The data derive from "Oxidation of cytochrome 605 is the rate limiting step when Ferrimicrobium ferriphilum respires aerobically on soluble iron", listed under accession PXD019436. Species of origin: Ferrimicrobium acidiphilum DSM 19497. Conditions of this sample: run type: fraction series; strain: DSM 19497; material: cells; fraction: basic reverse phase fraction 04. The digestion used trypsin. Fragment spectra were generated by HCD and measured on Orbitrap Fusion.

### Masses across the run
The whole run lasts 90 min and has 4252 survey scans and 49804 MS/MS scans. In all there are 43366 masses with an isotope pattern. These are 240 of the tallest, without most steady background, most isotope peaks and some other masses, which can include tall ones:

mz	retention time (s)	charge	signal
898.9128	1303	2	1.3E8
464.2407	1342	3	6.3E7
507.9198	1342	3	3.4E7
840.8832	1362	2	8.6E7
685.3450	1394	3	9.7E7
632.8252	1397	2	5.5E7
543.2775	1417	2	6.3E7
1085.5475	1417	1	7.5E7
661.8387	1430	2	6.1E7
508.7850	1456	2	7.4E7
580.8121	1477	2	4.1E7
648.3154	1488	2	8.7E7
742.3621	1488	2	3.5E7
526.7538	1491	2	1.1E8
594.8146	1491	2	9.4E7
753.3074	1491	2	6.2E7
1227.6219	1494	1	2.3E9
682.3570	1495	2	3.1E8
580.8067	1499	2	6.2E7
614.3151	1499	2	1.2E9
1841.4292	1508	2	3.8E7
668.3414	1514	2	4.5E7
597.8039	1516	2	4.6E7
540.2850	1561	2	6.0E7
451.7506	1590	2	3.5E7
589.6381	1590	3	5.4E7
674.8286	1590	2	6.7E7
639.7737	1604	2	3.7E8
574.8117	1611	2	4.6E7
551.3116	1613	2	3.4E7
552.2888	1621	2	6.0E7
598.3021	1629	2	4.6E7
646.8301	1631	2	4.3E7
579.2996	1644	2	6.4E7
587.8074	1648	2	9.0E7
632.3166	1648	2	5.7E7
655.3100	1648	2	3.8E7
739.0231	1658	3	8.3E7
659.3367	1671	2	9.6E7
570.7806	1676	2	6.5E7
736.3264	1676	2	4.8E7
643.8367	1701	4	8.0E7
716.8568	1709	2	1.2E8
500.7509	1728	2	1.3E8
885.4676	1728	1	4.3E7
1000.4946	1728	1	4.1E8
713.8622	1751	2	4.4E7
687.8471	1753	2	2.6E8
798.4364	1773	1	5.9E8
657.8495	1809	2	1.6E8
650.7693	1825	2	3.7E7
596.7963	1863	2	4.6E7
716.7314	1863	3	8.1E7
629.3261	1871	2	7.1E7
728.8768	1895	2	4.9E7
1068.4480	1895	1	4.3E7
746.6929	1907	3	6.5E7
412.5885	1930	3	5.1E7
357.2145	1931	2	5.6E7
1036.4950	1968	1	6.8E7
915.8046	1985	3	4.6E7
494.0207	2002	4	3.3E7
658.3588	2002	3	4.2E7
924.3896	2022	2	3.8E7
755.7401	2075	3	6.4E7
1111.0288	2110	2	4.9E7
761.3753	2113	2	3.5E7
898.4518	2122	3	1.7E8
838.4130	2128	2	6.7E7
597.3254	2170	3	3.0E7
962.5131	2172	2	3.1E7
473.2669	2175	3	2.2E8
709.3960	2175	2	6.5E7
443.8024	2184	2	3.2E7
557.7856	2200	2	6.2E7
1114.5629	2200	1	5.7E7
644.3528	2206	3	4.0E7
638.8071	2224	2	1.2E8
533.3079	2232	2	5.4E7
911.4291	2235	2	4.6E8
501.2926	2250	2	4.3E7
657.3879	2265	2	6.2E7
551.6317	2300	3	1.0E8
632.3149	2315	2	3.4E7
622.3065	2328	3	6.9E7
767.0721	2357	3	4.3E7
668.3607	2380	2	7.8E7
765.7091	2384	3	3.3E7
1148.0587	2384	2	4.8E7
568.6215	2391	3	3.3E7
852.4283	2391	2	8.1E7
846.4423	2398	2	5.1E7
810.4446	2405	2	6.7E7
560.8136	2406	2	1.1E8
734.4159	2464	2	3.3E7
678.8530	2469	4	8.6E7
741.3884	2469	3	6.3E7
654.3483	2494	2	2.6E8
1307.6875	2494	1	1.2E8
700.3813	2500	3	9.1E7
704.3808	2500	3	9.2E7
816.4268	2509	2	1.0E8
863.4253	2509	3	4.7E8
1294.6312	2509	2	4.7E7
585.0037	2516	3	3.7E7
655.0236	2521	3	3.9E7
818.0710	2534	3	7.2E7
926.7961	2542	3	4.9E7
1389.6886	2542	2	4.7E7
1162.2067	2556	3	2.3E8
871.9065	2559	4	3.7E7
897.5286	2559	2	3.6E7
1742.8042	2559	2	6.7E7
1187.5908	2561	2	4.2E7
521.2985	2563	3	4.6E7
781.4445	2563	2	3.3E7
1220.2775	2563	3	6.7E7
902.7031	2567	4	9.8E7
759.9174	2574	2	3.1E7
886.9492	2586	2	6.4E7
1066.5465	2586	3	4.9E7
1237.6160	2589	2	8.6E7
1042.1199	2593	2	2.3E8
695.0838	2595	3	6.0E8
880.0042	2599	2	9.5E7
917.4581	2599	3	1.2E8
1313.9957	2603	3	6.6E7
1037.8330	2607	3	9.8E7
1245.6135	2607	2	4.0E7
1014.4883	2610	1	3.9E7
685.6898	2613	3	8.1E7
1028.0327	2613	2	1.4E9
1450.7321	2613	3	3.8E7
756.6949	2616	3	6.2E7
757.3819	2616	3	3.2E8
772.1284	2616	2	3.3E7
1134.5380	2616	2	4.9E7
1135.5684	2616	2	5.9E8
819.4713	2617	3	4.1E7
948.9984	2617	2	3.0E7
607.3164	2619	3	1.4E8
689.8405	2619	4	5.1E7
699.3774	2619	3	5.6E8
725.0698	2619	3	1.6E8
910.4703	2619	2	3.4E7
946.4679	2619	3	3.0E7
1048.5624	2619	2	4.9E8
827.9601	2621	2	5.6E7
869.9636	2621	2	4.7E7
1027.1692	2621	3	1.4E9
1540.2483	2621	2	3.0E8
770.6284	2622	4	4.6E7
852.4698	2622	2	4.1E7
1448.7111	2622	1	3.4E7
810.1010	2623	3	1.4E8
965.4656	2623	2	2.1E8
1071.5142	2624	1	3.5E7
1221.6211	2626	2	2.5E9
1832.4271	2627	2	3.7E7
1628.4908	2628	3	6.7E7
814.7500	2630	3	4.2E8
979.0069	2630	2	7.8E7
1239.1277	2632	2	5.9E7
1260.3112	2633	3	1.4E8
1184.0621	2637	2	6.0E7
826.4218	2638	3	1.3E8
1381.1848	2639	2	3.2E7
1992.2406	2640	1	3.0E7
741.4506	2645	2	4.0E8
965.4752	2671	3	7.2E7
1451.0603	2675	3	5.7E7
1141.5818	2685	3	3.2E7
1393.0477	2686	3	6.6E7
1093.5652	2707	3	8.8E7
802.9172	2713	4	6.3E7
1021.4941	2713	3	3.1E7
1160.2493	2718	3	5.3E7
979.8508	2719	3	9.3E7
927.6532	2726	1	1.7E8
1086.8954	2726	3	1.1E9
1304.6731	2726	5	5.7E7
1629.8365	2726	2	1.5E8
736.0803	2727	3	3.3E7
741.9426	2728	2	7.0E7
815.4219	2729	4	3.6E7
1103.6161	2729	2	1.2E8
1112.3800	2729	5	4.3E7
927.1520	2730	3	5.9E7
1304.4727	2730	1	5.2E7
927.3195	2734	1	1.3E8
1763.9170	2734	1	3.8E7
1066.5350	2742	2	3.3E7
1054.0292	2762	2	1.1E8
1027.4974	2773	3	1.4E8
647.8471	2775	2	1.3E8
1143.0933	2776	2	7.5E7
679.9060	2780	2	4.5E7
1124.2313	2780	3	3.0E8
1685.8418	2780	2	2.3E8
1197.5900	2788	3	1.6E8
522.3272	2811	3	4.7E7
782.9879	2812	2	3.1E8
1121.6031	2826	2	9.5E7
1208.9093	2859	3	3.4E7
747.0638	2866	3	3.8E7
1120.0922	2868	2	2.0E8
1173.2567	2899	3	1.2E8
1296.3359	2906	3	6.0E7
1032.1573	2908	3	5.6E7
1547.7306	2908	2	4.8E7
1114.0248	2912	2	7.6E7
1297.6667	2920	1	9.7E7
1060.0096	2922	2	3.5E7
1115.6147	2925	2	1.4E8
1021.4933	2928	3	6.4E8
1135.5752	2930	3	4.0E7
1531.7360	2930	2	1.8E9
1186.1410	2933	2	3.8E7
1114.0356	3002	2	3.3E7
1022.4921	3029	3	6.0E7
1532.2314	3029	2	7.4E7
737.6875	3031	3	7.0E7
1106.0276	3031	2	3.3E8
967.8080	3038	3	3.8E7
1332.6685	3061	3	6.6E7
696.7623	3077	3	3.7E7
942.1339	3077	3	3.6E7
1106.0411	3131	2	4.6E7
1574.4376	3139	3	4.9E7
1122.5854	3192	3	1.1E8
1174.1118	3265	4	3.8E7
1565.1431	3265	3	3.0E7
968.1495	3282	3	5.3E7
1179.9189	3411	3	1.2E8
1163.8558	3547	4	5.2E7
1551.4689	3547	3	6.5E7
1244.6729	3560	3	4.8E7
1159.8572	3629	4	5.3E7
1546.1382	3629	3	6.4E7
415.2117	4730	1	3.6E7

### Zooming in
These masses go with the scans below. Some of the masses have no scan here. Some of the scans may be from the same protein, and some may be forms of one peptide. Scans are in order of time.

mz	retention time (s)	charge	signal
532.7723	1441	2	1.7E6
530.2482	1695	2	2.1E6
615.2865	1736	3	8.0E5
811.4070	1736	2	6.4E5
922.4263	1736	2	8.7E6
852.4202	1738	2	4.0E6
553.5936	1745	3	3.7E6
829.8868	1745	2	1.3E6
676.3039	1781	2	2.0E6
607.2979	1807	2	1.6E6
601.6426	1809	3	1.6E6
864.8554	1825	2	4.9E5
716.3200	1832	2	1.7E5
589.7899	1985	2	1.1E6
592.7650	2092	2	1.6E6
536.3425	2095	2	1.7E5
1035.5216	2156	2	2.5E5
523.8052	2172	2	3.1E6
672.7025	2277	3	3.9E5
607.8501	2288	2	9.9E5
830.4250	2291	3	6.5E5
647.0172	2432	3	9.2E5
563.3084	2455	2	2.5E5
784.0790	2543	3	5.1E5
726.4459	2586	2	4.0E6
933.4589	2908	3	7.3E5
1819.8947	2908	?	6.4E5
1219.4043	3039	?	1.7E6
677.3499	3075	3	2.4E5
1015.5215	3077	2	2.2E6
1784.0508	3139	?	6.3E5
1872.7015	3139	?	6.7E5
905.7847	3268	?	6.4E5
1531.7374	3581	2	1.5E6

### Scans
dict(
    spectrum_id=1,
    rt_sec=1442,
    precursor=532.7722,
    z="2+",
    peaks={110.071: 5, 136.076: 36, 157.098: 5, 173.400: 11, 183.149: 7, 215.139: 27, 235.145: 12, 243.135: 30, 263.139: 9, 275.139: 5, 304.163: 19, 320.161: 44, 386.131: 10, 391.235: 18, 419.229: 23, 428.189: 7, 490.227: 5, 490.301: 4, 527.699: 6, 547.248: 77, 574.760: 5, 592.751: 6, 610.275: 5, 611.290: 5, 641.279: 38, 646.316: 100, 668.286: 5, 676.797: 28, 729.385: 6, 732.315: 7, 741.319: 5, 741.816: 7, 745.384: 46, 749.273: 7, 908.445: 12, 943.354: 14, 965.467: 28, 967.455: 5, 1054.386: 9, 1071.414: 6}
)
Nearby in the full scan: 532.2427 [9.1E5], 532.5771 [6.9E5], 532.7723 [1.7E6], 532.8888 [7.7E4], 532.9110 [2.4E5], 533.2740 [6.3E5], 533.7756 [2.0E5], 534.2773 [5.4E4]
Best hit: VGYVVGADER, probability 0.99
Annotation: 136.08 (immonium Y); 157.10 (b2); 235.15 (YV-CO internal); 263.14 (YV internal); 304.16 (y2); 320.16 (b3); 391.24 (a4); 419.23 (b4); 490.23 (y4); 547.25 (y5); 646.32 (y6); 745.38 (y7); 908.45 (y8); 965.47 (y9)

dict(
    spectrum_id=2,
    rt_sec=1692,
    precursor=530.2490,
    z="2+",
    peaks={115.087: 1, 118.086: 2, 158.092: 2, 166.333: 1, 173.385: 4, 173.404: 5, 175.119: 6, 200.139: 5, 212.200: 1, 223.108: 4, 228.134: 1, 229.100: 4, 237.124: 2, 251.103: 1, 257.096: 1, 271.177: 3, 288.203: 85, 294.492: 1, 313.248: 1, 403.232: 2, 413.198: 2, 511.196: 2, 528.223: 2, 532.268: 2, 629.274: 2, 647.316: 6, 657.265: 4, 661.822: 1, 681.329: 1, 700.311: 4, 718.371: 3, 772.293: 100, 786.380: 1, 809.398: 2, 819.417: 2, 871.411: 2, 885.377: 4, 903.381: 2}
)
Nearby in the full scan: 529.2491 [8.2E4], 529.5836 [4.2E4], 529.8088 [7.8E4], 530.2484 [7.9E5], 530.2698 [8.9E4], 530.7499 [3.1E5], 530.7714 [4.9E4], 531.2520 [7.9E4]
Best hit: C(+39.99)LRDEDLR, probability 0.75
Annotation: 158.09 (y1-NH3); 175.12 (y1); 229.10 (a2); 257.10 (b2); 271.18 (y2-NH3); 288.20 (y2); 403.23 (y3); 413.20 (b3); 511.20 (b4-NH3); 528.22 (b4); 532.27 (y4); 629.27 (a5); 657.27 (b5); 772.29 (b6); 786.38 (y6-NH3); 885.38 (b7)

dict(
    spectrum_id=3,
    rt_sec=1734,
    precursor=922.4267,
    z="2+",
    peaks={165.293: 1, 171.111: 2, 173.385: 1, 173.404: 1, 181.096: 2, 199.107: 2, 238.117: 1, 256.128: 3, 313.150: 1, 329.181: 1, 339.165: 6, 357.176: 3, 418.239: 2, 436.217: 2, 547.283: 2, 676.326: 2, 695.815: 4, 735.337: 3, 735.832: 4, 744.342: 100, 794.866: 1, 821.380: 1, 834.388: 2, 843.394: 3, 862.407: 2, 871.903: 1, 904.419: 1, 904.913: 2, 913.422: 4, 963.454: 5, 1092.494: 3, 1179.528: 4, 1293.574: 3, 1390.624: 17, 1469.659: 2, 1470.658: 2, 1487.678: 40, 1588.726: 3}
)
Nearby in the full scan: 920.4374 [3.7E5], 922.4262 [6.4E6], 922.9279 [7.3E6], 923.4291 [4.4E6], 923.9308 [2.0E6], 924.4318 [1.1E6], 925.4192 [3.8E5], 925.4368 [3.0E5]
Best hit: TGPTPPNSETWEEATAR, probability 0.99
Annotation: 171.11 (PT-CO internal); 181.10 (PT-H2O internal); 199.11 (PT internal); 238.12 (b3-H2O); 256.13 (b3); 329.18 (a4); 339.17 (b4-H2O); 357.18 (b4); 418.24 (y4); 436.22 (b5-H2O); 547.28 (y5); 676.33 (y6); 695.82 (y12++); 735.34 (b8-NH3); 735.83 (y13-NH3++); 744.34 (y13++); 794.87 (y14++); 834.39 (y15-H2O++); 843.39 (y15++); 862.41 (y7); 871.90 (y16++); 913.42 (prec-H2O++); 963.45 (y8); 1092.49 (y9); 1179.53 (y10); 1293.57 (y11); 1390.62 (y12); 1469.66 (y13-H2O); 1470.66 (y13-NH3); 1487.68 (y13); 1588.73 (y14)

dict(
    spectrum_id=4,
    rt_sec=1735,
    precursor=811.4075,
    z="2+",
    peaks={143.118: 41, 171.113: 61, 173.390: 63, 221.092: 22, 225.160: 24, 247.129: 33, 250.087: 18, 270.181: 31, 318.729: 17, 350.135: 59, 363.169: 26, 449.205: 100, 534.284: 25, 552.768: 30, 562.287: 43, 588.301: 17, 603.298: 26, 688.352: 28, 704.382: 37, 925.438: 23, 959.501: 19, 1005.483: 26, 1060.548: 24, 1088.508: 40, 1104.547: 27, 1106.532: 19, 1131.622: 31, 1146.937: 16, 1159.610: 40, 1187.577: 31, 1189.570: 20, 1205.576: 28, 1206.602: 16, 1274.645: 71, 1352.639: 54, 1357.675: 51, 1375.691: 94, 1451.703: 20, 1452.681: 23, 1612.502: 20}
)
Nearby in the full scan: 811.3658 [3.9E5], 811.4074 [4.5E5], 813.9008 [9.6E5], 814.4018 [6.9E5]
Best hit: AVVYDRPGTTVDTID, probability 0.99
Annotation: 143.12 (a2); 171.11 (b2); 247.13 (y2); 270.18 (b3); 688.35 (b13++); 704.38 (b6); 959.50 (b9); 1060.55 (b10); 1131.62 (a11); 1159.61 (b11); 1189.57 (y11); 1274.65 (b12); 1352.64 (y12); 1357.68 (b13-H2O); 1375.69 (b13); 1451.70 (y13)

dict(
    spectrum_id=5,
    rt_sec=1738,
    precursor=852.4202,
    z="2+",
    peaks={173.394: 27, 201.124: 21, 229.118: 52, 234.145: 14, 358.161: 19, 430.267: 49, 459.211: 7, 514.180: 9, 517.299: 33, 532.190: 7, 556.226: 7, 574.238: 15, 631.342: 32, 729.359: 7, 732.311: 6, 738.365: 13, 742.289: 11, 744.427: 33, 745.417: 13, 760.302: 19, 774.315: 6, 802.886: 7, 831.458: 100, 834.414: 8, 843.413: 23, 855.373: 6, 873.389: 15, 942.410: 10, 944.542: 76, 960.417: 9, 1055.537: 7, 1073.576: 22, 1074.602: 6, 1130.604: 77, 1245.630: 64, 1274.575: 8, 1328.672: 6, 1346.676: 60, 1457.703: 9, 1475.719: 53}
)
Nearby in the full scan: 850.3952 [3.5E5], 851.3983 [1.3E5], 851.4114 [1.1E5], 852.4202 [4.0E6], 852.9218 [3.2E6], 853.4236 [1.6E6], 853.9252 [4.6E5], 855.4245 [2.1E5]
Best hit: VEETDGQ(+0.98)LSLNSPVSK, probability 0.98
Annotation: 201.12 (a2); 229.12 (b2); 234.15 (y2); 358.16 (b3); 430.27 (y4); 459.21 (b4); 517.30 (y5); 556.23 (b5-H2O); 574.24 (b5); 631.34 (y6); 729.36 (y14-H2O++); 738.37 (y14++); 742.29 (b7-H2O); 744.43 (y7); 760.30 (b7); 802.89 (y15++); 831.46 (y8); 843.41 (prec-H2O++); 855.37 (b8-H2O); 873.39 (b8); 942.41 (b9-H2O); 944.54 (y9); 960.42 (b9); 1073.58 (y10); 1130.60 (y11); 1245.63 (y12); 1274.58 (b12); 1328.67 (y13-H2O); 1346.68 (y13); 1457.70 (y14-H2O); 1475.72 (y14)

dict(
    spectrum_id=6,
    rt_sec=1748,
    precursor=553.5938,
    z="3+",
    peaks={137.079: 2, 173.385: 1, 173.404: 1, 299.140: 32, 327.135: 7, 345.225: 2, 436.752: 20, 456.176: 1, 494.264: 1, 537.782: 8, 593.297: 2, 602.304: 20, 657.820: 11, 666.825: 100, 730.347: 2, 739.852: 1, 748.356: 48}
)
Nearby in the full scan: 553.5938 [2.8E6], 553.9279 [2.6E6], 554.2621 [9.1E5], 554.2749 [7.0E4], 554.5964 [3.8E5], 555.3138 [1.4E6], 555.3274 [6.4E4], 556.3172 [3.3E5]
Best hit: YYEESDLREELGR, probability 0.99
Annotation: 299.14 (a2); 327.14 (b2); 345.23 (y3); 436.75 (y7++); 456.18 (b3); 494.26 (y8++); 537.78 (y9++); 593.30 (y10-H2O++); 602.30 (y10++); 657.82 (y11-H2O++); 666.83 (y11++); 748.36 (y12++)

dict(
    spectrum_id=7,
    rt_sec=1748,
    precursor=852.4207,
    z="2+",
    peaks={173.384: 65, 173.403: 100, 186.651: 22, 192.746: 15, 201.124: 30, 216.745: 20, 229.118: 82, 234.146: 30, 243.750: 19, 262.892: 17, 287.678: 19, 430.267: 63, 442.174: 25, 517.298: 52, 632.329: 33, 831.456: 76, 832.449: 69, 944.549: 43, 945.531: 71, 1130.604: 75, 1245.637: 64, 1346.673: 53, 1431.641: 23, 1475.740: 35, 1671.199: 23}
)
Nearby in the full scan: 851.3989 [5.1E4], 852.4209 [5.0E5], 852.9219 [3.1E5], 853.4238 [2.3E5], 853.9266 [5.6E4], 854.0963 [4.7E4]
Same precursor as scan 5 and at about the same time. A modification may sit on another residue here, which would move the fragments between the two sites. Recurring here: scan 5's b2, y2, y4, y5, y11, y12, y13 and y14.
Best hit: VEETDGQLSLN(+0.98)SPVSK, probability 0.98
Annotation: 201.12 (a2); 229.12 (b2); 234.15 (y2); 430.27 (y4); 517.30 (y5); 632.33 (y6); 832.45 (y8); 945.53 (y9); 1130.60 (y11); 1245.64 (y12); 1346.67 (y13); 1475.74 (y14)

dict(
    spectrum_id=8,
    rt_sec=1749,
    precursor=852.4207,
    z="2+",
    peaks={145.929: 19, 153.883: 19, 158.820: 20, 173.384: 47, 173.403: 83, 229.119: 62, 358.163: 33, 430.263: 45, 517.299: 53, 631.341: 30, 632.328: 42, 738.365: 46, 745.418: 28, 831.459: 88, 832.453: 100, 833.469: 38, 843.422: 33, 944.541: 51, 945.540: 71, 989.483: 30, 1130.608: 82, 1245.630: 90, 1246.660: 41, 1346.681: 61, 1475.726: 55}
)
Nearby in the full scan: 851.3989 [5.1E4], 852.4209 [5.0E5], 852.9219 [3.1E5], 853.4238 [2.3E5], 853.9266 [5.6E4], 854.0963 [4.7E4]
Best hit: VEETDGQ(+0.98)LSLNSPVSK, probability 0.50 or VEETDGQLSLN(+0.98)SPVSK, probability 0.45
Annotation (top candidate): 229.12 (b2); 358.16 (b3); 430.26 (y4); 517.30 (y5); 631.34 (y6); 738.37 (y14++); 831.46 (y8); 843.42 (prec-H2O++); 944.54 (y9); 1130.61 (y11); 1245.63 (y12); 1346.68 (y13); 1475.73 (y14)

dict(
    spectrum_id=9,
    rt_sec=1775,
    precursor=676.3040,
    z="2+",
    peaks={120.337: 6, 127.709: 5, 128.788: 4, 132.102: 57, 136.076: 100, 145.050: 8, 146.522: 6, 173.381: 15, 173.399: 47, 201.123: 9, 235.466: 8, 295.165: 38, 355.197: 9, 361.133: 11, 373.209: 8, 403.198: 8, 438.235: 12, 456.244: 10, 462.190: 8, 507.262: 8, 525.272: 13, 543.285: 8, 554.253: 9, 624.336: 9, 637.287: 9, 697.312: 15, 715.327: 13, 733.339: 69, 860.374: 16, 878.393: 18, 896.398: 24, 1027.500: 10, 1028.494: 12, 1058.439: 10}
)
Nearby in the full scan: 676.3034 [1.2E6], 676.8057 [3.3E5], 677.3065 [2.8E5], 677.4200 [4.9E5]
Best hit: unassigned

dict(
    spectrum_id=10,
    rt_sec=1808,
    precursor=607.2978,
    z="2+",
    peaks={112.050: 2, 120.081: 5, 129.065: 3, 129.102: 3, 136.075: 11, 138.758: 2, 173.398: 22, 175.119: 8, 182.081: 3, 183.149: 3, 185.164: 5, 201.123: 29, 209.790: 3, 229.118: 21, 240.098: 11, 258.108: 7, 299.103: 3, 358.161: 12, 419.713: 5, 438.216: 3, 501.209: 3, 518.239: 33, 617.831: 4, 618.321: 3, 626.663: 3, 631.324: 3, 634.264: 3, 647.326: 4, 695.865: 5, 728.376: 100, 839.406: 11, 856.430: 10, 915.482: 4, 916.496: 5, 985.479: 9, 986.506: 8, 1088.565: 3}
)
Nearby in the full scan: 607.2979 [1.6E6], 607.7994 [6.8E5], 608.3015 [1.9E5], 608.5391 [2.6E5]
Best hit: DLEQPIPMDR, probability 0.99
Annotation: 175.12 (y1); 201.12 (a2); 229.12 (b2); 240.10 (EQ-H2O internal); 258.11 (EQ internal); 358.16 (b3); 419.71 (y7-H2O++); 501.21 (y4-NH3); 518.24 (y4); 631.32 (y5); 728.38 (y6); 839.41 (y7-NH3); 856.43 (y7); 985.48 (y8)

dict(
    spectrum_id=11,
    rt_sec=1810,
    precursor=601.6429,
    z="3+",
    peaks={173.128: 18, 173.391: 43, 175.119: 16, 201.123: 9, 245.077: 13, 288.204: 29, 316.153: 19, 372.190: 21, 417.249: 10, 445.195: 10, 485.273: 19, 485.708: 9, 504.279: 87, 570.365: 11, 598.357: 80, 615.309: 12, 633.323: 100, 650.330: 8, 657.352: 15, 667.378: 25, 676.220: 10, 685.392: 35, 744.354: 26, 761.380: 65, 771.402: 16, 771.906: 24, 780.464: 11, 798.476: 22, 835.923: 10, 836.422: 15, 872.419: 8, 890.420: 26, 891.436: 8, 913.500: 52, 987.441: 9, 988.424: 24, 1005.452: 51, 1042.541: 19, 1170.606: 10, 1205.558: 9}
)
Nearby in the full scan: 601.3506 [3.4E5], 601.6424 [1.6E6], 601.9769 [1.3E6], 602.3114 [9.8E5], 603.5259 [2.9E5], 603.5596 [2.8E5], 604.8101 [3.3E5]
Best hit: KDQLISLDEQESEIR, probability 0.99
Annotation: 173.13 (IS-CO internal); 175.12 (y1); 201.12 (IS internal); 245.08 (DE internal); 288.20 (y2); 316.15 (SLD internal); 372.19 (b3); 417.25 (y3); 445.20 (SLDE internal); 485.27 (b4); 504.28 (y4); 570.37 (a5); 598.36 (b5); 615.31 (y5-H2O); 633.32 (y5); 650.33 (b11++); 667.38 (b6-H2O); 685.39 (b6); 744.35 (y6-NH3); 761.38 (y6); 771.40 (y13-H2O++); 771.91 (y13-H2O++ M+1); 780.46 (b7-H2O); 798.48 (b7); 872.42 (y7-H2O); 890.42 (y7); 913.50 (b8); 987.44 (y8-H2O); 988.42 (y8-NH3); 1005.45 (y8); 1042.54 (b9); 1170.61 (b10); 1205.56 (y10)

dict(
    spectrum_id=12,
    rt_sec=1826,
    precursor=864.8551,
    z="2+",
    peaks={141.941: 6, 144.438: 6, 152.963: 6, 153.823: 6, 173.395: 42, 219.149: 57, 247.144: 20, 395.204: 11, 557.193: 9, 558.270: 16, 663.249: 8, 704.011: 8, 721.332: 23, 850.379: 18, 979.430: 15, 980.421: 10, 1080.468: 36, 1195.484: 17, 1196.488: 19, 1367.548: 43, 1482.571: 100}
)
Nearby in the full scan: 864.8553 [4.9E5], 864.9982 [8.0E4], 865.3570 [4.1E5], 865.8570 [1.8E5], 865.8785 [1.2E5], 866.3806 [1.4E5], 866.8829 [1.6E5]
Best hit: FVDGDDTEEYYGYR, probability 0.99
Annotation: 219.15 (a2); 247.14 (b2); 395.20 (y3); 558.27 (y4); 721.33 (y5); 850.38 (y6); 979.43 (y7); 1080.47 (y8); 1195.48 (y9); 1196.49 (y9 M+1); 1367.55 (y11); 1482.57 (y12)

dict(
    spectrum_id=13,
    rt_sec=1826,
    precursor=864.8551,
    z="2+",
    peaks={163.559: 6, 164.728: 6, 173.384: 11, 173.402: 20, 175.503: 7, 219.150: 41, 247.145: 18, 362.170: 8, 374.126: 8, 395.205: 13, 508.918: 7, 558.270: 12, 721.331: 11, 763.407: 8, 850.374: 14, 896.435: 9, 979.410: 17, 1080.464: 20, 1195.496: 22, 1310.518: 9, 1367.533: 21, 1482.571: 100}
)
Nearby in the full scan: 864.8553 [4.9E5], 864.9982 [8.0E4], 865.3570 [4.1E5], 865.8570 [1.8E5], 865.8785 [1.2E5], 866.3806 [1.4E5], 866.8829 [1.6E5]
Same precursor as scan 12 and at about the same time. The peaks in common include scan 12's y4, y5, y6, y7, y8, y9, y11 and y12.
Best hit: FVDGDDTEEYYGYR, probability 0.99
Annotation: 219.15 (a2); 247.15 (b2); 362.17 (b3); 395.21 (y3); 558.27 (y4); 721.33 (y5); 850.37 (y6); 979.41 (y7); 1080.46 (y8); 1195.50 (y9); 1310.52 (y10); 1367.53 (y11); 1482.57 (y12)

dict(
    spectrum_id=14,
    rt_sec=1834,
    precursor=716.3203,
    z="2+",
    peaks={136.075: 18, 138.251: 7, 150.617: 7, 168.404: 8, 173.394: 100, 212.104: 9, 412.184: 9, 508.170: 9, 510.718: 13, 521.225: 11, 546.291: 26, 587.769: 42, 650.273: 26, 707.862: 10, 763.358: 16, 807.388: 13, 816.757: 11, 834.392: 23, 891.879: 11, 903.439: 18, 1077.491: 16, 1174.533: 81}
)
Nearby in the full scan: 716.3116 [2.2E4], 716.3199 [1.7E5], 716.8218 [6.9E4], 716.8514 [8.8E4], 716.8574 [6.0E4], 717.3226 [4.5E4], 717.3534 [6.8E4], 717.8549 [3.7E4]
Best hit: EQPNEALEC(+57.02)WR, probability 0.99
Annotation: 212.10 (PN internal); 412.18 (PNEA internal); 521.23 (y3); 587.77 (y9++); 650.27 (y4); 763.36 (y5); 834.39 (y6); 1077.49 (y8); 1174.53 (y9)

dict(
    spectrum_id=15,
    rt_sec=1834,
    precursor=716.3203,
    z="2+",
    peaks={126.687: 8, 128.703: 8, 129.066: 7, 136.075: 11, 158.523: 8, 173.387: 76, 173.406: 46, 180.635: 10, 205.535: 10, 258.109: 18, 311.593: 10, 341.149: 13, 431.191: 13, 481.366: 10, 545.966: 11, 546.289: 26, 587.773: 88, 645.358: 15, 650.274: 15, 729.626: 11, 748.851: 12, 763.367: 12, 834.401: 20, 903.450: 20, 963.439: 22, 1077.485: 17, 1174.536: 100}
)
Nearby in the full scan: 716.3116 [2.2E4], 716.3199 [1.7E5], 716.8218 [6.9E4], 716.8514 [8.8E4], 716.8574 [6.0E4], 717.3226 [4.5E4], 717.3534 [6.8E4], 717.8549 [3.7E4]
The same precursor as scan 14 and at about the same time. The peaks in common include that scan's y4, y5, y6, y8, y9 and y9++.
Best hit: EQPNEALEC(+57.02)WR, probability 0.99
Annotation: 258.11 (b2); 341.15 (PNE internal); 587.77 (y9++); 650.27 (y4); 763.37 (y5); 834.40 (y6); 963.44 (y7); 1077.49 (y8); 1174.54 (y9)

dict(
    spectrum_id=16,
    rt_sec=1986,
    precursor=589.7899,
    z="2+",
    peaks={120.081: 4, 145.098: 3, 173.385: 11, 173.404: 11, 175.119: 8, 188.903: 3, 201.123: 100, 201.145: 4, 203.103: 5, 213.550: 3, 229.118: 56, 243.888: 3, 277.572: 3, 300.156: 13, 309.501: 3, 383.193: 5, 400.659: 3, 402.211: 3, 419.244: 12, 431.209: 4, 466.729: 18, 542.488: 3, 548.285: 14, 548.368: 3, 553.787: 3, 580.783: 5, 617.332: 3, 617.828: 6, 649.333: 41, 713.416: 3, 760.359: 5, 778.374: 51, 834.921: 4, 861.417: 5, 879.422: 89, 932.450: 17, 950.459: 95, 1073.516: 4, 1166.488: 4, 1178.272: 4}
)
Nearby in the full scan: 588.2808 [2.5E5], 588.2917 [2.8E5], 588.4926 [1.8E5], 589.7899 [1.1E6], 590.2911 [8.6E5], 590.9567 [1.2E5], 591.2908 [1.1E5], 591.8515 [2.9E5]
Best hit: DLATETQ(+0.98)MLR, probability 0.99
Annotation: 175.12 (y1); 201.12 (a2); 229.12 (b2); 300.16 (b3); 383.19 (b4-H2O); 419.24 (y3); 431.21 (y7-H2O++); 466.73 (y8-H2O++); 548.29 (y4); 580.78 (prec-H2O++); 649.33 (y5); 760.36 (y6-H2O); 778.37 (y6); 861.42 (y7-H2O); 879.42 (y7); 932.45 (y8-H2O); 950.46 (y8)

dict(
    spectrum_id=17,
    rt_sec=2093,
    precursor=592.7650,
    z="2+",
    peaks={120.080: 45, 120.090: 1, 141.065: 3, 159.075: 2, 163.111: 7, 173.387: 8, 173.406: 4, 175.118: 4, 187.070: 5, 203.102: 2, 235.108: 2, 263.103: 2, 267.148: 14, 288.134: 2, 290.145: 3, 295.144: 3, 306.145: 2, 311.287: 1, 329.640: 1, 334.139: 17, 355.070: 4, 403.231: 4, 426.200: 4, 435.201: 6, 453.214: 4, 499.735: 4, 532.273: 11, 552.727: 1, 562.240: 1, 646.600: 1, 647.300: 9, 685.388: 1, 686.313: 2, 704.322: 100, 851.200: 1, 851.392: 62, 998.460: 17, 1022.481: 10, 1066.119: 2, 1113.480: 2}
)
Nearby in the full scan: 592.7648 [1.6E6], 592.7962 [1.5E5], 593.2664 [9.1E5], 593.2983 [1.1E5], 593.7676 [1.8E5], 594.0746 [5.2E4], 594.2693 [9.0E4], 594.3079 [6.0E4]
Best hit: ADFFGDELDR, probability 0.99
Annotation: 120.08 (immonium F); 159.08 (a2); 175.12 (y1); 187.07 (b2); 235.11 (DF-CO internal); 263.10 (DF internal); 267.15 (FF-CO internal); 290.15 (y2); 295.14 (FF internal); 306.15 (a3); 334.14 (b3); 403.23 (y3); 426.20 (y7++); 499.74 (y8++); 532.27 (y4); 647.30 (y5); 686.31 (y6-H2O); 704.32 (y6); 851.39 (y7); 998.46 (y8); 1113.48 (y9)

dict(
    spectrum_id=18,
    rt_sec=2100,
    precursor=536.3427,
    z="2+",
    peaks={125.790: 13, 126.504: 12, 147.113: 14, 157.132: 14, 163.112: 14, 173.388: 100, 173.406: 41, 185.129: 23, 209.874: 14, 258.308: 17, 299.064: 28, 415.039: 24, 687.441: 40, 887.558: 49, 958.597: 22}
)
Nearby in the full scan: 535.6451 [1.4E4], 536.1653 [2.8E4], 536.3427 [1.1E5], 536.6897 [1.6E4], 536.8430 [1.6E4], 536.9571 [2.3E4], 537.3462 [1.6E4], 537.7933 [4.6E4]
Best hit: LASIGVGTLIK, probability 0.90
Annotation: 147.11 (y1); 157.13 (a2); 185.13 (b2); 687.44 (y7); 887.56 (y9); 958.60 (y10)

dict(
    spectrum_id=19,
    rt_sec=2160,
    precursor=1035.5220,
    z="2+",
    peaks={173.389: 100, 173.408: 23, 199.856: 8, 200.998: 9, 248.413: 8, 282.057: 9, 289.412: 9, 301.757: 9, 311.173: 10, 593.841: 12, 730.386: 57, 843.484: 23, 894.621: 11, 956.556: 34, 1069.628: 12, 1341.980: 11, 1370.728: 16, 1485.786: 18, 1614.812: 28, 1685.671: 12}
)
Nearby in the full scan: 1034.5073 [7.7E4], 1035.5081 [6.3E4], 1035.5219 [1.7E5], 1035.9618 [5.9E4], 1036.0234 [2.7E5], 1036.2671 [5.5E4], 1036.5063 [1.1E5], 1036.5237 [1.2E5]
Best hit: VEGAVEDDGEILIGGGEGVVR, probability 0.90
Annotation: 730.39 (y8); 843.48 (y9); 956.56 (y10); 1069.63 (y11); 1370.73 (y14); 1614.81 (y16)

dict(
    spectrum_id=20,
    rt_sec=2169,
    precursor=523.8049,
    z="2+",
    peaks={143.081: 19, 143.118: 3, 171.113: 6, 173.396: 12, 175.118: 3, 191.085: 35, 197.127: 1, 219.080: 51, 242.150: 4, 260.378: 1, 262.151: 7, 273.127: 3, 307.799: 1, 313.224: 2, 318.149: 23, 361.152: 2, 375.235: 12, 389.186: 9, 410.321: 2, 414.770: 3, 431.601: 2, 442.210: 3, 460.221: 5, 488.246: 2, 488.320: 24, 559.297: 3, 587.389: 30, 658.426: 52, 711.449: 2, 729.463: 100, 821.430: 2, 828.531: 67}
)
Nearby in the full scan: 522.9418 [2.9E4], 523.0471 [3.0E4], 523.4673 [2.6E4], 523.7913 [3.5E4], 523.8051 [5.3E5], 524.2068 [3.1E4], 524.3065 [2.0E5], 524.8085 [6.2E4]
Best hit: SMVAAVLLSR, probability 0.99
Annotation: 143.08 (AA internal); 143.12 (VA-CO internal); 171.11 (VA internal); 175.12 (y1); 191.09 (a2); 219.08 (b2); 242.15 (VAA internal); 262.15 (y2); 318.15 (b3); 375.24 (y3); 389.19 (b4); 414.77 (y8++); 442.21 (b5-H2O); 460.22 (b5); 488.32 (y4); 559.30 (b6); 587.39 (y5); 658.43 (y6); 711.45 (y7-H2O); 729.46 (y7); 828.53 (y8)

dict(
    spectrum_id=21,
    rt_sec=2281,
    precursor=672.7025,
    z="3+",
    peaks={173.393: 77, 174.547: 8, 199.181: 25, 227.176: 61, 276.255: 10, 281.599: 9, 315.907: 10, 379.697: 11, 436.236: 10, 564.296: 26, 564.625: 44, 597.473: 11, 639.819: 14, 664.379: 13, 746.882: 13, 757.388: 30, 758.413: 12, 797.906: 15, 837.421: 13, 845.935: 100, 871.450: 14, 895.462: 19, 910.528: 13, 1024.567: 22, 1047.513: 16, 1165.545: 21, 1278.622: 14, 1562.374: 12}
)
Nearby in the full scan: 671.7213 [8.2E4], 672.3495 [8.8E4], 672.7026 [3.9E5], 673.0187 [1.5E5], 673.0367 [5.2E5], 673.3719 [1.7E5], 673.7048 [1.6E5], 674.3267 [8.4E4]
Best hit: ILVPTTILAQQHYDTFR, probability 0.90
Annotation: 199.18 (a2); 227.18 (b2); 639.82 (y10++); 746.88 (y12++); 837.42 (y14-NH3++); 845.94 (y14++); 895.46 (y15++); 1165.55 (y9); 1278.62 (y10)

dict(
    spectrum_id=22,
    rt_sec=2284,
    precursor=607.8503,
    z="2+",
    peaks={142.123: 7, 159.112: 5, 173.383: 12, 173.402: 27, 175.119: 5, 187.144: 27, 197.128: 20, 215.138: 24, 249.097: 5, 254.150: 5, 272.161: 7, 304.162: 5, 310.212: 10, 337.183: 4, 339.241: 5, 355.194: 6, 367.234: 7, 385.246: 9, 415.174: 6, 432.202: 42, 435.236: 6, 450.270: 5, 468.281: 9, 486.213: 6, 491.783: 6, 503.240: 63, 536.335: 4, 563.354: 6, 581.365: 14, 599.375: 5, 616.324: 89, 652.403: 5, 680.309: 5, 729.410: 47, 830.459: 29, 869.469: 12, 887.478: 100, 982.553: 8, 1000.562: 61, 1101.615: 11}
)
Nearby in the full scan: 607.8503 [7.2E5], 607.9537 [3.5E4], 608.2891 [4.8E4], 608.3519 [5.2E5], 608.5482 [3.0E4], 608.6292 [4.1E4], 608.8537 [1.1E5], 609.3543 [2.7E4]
Best hit: LTLGTLLAPC(+57.02)R, probability 0.99
Annotation: 175.12 (y1); 187.14 (a2); 197.13 (b2-H2O); 215.14 (b2); 254.15 (TLG-H2O internal); 272.16 (TLG internal); 310.21 (b3-H2O); 367.23 (b4-H2O); 385.25 (b4); 415.17 (y3-NH3); 432.20 (y3); 435.24 (y8-H2O++); 468.28 (b5-H2O); 486.21 (y4-NH3); 491.78 (y9-H2O++); 503.24 (y4); 581.37 (b6-H2O); 599.38 (b6); 616.32 (y5); 729.41 (y6); 830.46 (y7); 869.47 (y8-H2O); 887.48 (y8); 982.55 (y9-H2O); 1000.56 (y9); 1101.62 (y10)

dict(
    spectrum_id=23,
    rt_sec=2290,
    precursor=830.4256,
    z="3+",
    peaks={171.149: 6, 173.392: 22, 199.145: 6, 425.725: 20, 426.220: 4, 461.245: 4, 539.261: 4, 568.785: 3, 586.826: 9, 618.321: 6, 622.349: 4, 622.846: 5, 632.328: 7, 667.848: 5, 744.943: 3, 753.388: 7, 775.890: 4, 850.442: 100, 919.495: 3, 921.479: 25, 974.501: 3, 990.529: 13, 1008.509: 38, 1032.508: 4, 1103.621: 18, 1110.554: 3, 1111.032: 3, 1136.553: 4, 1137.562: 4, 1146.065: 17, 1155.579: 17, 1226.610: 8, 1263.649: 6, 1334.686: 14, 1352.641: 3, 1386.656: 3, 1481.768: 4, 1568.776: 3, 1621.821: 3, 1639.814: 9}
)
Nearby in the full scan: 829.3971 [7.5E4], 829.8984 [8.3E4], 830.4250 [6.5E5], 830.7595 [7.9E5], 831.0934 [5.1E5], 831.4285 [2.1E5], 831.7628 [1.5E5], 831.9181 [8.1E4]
Best hit: VVAGVLDHAGALC(+57.02)AFSAPTINSYR, probability 0.99
Annotation: 171.15 (a2); 199.15 (b2); 425.73 (y7++); 461.25 (y8++); 539.26 (y4); 632.33 (b13++); 667.85 (b14++); 753.39 (y6); 775.89 (b16-H2O++); 850.44 (y7); 919.50 (b10); 921.48 (y8); 990.53 (b11); 1008.51 (y9); 1032.51 (y19++); 1103.62 (b12); 1110.55 (y21++); 1137.56 (y10-H2O); 1146.07 (y22++); 1155.58 (y10); 1226.61 (y11); 1263.65 (b13); 1334.69 (b14); 1386.66 (y12); 1481.77 (b15); 1568.78 (b16); 1621.82 (b17-H2O); 1639.81 (b17)

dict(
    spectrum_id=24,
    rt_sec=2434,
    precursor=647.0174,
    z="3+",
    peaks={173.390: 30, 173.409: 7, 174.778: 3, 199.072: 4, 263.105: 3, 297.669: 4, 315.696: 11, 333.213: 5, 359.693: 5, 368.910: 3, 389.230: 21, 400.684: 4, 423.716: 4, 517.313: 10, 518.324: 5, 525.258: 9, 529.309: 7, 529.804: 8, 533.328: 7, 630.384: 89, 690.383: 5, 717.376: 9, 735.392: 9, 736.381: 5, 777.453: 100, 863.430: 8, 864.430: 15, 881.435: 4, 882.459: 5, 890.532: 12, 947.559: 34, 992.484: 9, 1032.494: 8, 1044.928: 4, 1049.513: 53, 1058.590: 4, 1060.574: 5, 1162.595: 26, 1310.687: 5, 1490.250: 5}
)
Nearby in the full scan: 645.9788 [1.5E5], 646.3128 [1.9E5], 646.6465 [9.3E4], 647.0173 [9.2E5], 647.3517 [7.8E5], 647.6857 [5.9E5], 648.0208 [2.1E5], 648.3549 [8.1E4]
Best hit: KGLAFMSEQGIFPSLSVK, probability 0.99
Annotation: 315.70 (y6++); 333.21 (y3); 389.23 (y7++); 423.72 (b8-H2O++); 517.31 (b5); 525.26 (b10++); 529.31 (y10-H2O++); 529.80 (y10-NH3++); 533.33 (y5); 630.38 (y6); 717.38 (b7-H2O); 735.39 (b7); 777.45 (y7); 864.43 (b8); 890.53 (y8); 947.56 (y9); 992.48 (b9); 1032.49 (b10-NH3); 1049.51 (b10); 1058.59 (y10-NH3); 1162.60 (b11)

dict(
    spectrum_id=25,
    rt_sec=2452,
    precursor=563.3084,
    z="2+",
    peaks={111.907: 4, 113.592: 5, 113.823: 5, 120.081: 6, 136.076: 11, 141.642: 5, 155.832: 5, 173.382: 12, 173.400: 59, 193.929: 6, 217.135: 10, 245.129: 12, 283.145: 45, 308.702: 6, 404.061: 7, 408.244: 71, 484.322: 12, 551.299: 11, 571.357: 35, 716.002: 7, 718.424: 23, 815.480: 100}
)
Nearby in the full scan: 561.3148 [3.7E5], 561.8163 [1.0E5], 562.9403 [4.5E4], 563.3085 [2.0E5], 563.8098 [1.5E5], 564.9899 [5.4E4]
Best hit: YFPFSPVLR, probability 0.99
Annotation: 120.08 (immonium F); 136.08 (immonium Y); 217.14 (FP-CO internal); 245.13 (FP internal); 283.15 (a2); 408.24 (y7++); 484.32 (y4); 571.36 (y5); 718.42 (y6); 815.48 (y7)

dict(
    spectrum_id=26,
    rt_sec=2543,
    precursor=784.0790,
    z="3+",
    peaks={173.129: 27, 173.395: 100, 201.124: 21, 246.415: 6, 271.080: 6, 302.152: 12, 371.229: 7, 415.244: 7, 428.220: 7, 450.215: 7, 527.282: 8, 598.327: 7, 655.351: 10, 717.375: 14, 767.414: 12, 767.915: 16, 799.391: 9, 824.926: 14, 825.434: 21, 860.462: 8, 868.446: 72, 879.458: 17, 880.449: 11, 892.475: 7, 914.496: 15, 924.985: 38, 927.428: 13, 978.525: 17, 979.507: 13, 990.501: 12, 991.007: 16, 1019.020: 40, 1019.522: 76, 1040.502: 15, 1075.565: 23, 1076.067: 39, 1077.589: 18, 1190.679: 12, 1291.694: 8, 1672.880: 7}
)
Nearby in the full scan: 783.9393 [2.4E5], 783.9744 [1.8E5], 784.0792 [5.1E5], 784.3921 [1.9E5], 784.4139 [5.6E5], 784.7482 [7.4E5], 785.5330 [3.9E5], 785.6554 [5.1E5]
Best hit: TVIGMLSDGGGATLVVSHGYFLR, probability 0.99
Annotation: 173.13 (a2); 201.12 (b2); 302.15 (IGM internal); 371.23 (b4); 598.33 (y4); 655.35 (y5); 717.38 (y21+++); 767.41 (y15++); 767.92 (y15++ M+1); 799.39 (b8-H2O); 824.93 (y16++); 825.43 (y16++ M+1); 868.45 (y17++); 879.46 (y7); 924.99 (y18++); 978.53 (y8); 990.50 (y19++); 991.01 (y19++ M+1); 1019.02 (y20++); 1019.52 (y20++ M+1); 1075.57 (y21++); 1076.07 (y21++ M+1); 1077.59 (y9); 1190.68 (y10); 1291.69 (y11)

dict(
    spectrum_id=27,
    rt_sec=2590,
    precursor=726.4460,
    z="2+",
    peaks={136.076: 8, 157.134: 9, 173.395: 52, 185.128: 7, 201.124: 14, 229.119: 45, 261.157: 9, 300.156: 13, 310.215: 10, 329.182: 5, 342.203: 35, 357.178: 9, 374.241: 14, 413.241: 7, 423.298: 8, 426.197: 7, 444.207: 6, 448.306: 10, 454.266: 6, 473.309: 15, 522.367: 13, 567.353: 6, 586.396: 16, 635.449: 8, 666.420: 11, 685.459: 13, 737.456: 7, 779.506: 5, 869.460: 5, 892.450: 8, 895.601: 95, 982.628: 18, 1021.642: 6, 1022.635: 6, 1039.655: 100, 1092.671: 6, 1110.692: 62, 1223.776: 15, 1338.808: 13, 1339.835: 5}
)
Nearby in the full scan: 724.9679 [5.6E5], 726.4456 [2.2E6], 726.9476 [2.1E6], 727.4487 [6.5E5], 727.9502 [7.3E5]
Best hit: IDLAGSPIVLVLNK, probability 0.99
Annotation: 157.13 (LA-CO internal); 185.13 (LA internal); 201.12 (a2); 229.12 (b2); 261.16 (y2); 300.16 (DLA internal); 310.22 (PIV internal); 329.18 (LAGS internal); 342.20 (b3); 357.18 (DLAG internal); 374.24 (y3); 413.24 (b4); 423.30 (PIVL internal); 448.31 (y8++); 473.31 (y4); 522.37 (PIVLV internal); 586.40 (y5); 635.45 (PIVLVL internal); 685.46 (y6); 895.60 (y8); 982.63 (y9); 1021.64 (y10-H2O); 1022.64 (y10-NH3); 1039.66 (y10); 1092.67 (y11-H2O); 1110.69 (y11); 1223.78 (y12); 1338.81 (y13)

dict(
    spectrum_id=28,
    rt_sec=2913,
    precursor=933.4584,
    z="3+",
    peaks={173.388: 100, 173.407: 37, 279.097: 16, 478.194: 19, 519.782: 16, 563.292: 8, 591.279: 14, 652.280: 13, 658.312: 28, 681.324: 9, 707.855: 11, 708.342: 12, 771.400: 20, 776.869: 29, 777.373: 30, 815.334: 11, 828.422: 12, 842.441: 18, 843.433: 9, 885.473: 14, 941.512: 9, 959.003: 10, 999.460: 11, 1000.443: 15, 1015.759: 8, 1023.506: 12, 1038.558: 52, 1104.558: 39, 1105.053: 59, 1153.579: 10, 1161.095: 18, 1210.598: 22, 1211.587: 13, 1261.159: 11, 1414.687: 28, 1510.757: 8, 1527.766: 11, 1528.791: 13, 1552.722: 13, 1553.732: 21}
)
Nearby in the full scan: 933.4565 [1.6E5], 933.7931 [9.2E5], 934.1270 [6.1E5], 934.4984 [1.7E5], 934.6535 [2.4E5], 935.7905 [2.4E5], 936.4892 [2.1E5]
Best hit: YDAQIYEFLQLGFGDPVAISAMHGR, probability 0.99
Annotation: 279.10 (b2); 478.19 (b4); 519.78 (y10++); 591.28 (b5); 658.31 (y6); 707.86 (y14++); 771.40 (y7); 828.42 (y16++); 842.44 (y8); 941.51 (y9); 1038.56 (y10); 1104.56 (y20++); 1105.05 (y20++ M+1); 1153.58 (y11); 1161.10 (y21++); 1210.60 (y12); 1414.69 (y14); 1510.76 (y15-NH3); 1527.77 (y15)

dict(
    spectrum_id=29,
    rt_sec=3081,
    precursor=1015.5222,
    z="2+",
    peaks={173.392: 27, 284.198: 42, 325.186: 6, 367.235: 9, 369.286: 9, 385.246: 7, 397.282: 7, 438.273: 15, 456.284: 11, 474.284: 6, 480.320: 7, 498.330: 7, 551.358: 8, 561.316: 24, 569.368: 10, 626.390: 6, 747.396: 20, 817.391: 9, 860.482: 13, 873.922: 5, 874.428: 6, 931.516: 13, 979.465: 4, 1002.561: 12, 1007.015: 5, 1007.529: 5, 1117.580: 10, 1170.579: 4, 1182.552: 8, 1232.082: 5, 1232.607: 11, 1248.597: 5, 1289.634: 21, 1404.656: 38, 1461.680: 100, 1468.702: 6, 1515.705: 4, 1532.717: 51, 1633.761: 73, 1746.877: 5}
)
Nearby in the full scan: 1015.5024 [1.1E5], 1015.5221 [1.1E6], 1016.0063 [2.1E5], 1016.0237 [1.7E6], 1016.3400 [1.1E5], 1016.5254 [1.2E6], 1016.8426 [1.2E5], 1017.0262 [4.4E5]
Best hit: LGIITAGN(+0.98)GDDAALWSWLR, probability 0.99
Annotation: 284.20 (b3); 369.29 (a4); 385.25 (GIIT internal); 397.28 (b4); 474.28 (y3); 480.32 (b5-H2O); 498.33 (b5); 551.36 (b6-H2O); 561.32 (y4); 569.37 (b6); 626.39 (b7); 747.40 (y5); 817.39 (y15++); 860.48 (y6); 873.92 (y16++); 874.43 (y16++ M+1); 931.52 (y7); 1002.56 (y8); 1007.02 (prec-NH3++); 1117.58 (y9); 1170.58 (b13); 1232.61 (y10); 1289.63 (y11); 1404.66 (y12); 1461.68 (y13); 1515.71 (y14-NH3); 1532.72 (y14); 1633.76 (y15)

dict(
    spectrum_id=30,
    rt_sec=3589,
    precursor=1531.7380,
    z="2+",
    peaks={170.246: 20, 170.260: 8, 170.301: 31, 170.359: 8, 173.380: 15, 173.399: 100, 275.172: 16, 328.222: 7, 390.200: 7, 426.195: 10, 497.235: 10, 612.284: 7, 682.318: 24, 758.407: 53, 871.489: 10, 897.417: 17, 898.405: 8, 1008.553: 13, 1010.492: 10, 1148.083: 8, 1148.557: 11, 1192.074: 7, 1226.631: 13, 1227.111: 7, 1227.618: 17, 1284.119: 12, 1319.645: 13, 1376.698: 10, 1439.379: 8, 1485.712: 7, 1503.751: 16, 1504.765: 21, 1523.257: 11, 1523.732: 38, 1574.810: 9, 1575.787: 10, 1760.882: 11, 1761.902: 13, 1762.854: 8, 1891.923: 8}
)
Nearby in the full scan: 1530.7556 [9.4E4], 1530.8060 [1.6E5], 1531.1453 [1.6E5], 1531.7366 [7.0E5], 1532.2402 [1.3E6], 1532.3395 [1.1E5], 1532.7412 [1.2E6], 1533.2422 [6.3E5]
Best hit: no peptide assigned

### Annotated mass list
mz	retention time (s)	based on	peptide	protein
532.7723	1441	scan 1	VGYVVGADER	sufD
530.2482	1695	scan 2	C(+39.99)LRDEDLR (uncertain)	aspS, if the peptide is right
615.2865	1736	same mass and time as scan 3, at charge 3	TGPTPPNSETWEEATAR	cobC
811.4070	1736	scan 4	AVVYDRPGTTVDTID	der
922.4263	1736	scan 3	TGPTPPNSETWEEATAR	cobC
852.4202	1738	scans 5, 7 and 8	VEETDGQ(+0.98)LSLNSPVSK	aspS
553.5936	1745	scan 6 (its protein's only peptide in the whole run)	YYEESDLREELGR	glpC2 (rests on one peptide)
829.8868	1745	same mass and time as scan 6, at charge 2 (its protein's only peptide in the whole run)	YYEESDLREELGR	glpC2 (rests on one peptide)
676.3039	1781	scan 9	no label	-
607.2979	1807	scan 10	DLEQPIPMDR	mfd
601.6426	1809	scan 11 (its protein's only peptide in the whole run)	KDQLISLDEQESEIR	smc3 (rests on one peptide)
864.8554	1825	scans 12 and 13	FVDGDDTEEYYGYR	ACR (A0A0D8FW91)
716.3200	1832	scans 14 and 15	EQPNEALEC(+57.02)WR	sufD
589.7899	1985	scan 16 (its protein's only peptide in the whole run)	DLATETQ(+0.98)MLR	N-glycosyltransferase (A0A0D8FY92) (rests on one peptide)
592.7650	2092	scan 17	ADFFGDELDR	mfd
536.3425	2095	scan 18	LASIGVGTLIK	AAA domain (Dynein-like subfamily) (A0A0D8FW56)
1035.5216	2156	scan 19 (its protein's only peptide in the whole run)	VEGAVEDDGEILIGGGEGVVR	sugC1 (rests on one peptide)
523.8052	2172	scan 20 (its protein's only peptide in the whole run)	SMVAAVLLSR	GDT1 family protein (A0A0D8FTE2) (rests on one peptide)
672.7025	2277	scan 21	ILVPTTILAQQHYDTFR	mfd
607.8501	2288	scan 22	LTLGTLLAPC(+57.02)R	sufD
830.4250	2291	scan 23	VVAGVLDHAGALC(+57.02)AFSAPTINSYR	glnA3
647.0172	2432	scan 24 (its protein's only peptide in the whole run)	KGLAFMSEQGIFPSLSVK	livF4 (rests on one peptide)
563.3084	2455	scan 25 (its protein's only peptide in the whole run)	YFPFSPVLR	pncB1 (rests on one peptide)
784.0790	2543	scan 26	TVIGMLSDGGGATLVVSHGYFLR	cobC
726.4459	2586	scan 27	IDLAGSPIVLVLNK	der
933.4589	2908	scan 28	YDAQIYEFLQLGFGDPVAISAMHGR	der
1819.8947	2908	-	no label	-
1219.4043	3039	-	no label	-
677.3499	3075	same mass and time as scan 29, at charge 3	LGIITAGN(+0.98)GDDAALWSWLR	sufD
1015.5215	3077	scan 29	LGIITAGN(+0.98)GDDAALWSWLR	sufD
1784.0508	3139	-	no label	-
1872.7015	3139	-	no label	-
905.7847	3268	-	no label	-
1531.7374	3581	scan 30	no label	-

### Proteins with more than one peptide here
- Scans 1, 14, 15, 22 and 29: 4 peptides of FeS cluster assembly protein SufD (sufD, A0A0D8FYZ7). These scans cover residues 27-37, 115-125, 137-155 and 251-260 of its 399 residues.
- Scans 3 and 26: 2 peptides of Alpha-ribazole phosphatase (cobC, A0A0D8FUD8). These scans cover residues 116-132 and 135-157 of its 209 residues.
- Scans 4, 27 and 28: 3 peptides of GTPase Der (der, A0A0D8FRW3). These scans cover residues 127-151, 228-242 and 309-322 of its 454 residues.
- Scans 10, 17 and 21: 3 peptides of Transcription-repair-coupling factor (mfd, A0A0D8FXS6). These scans cover residues 184-193, 598-607 and 637-653 of its 1126 residues.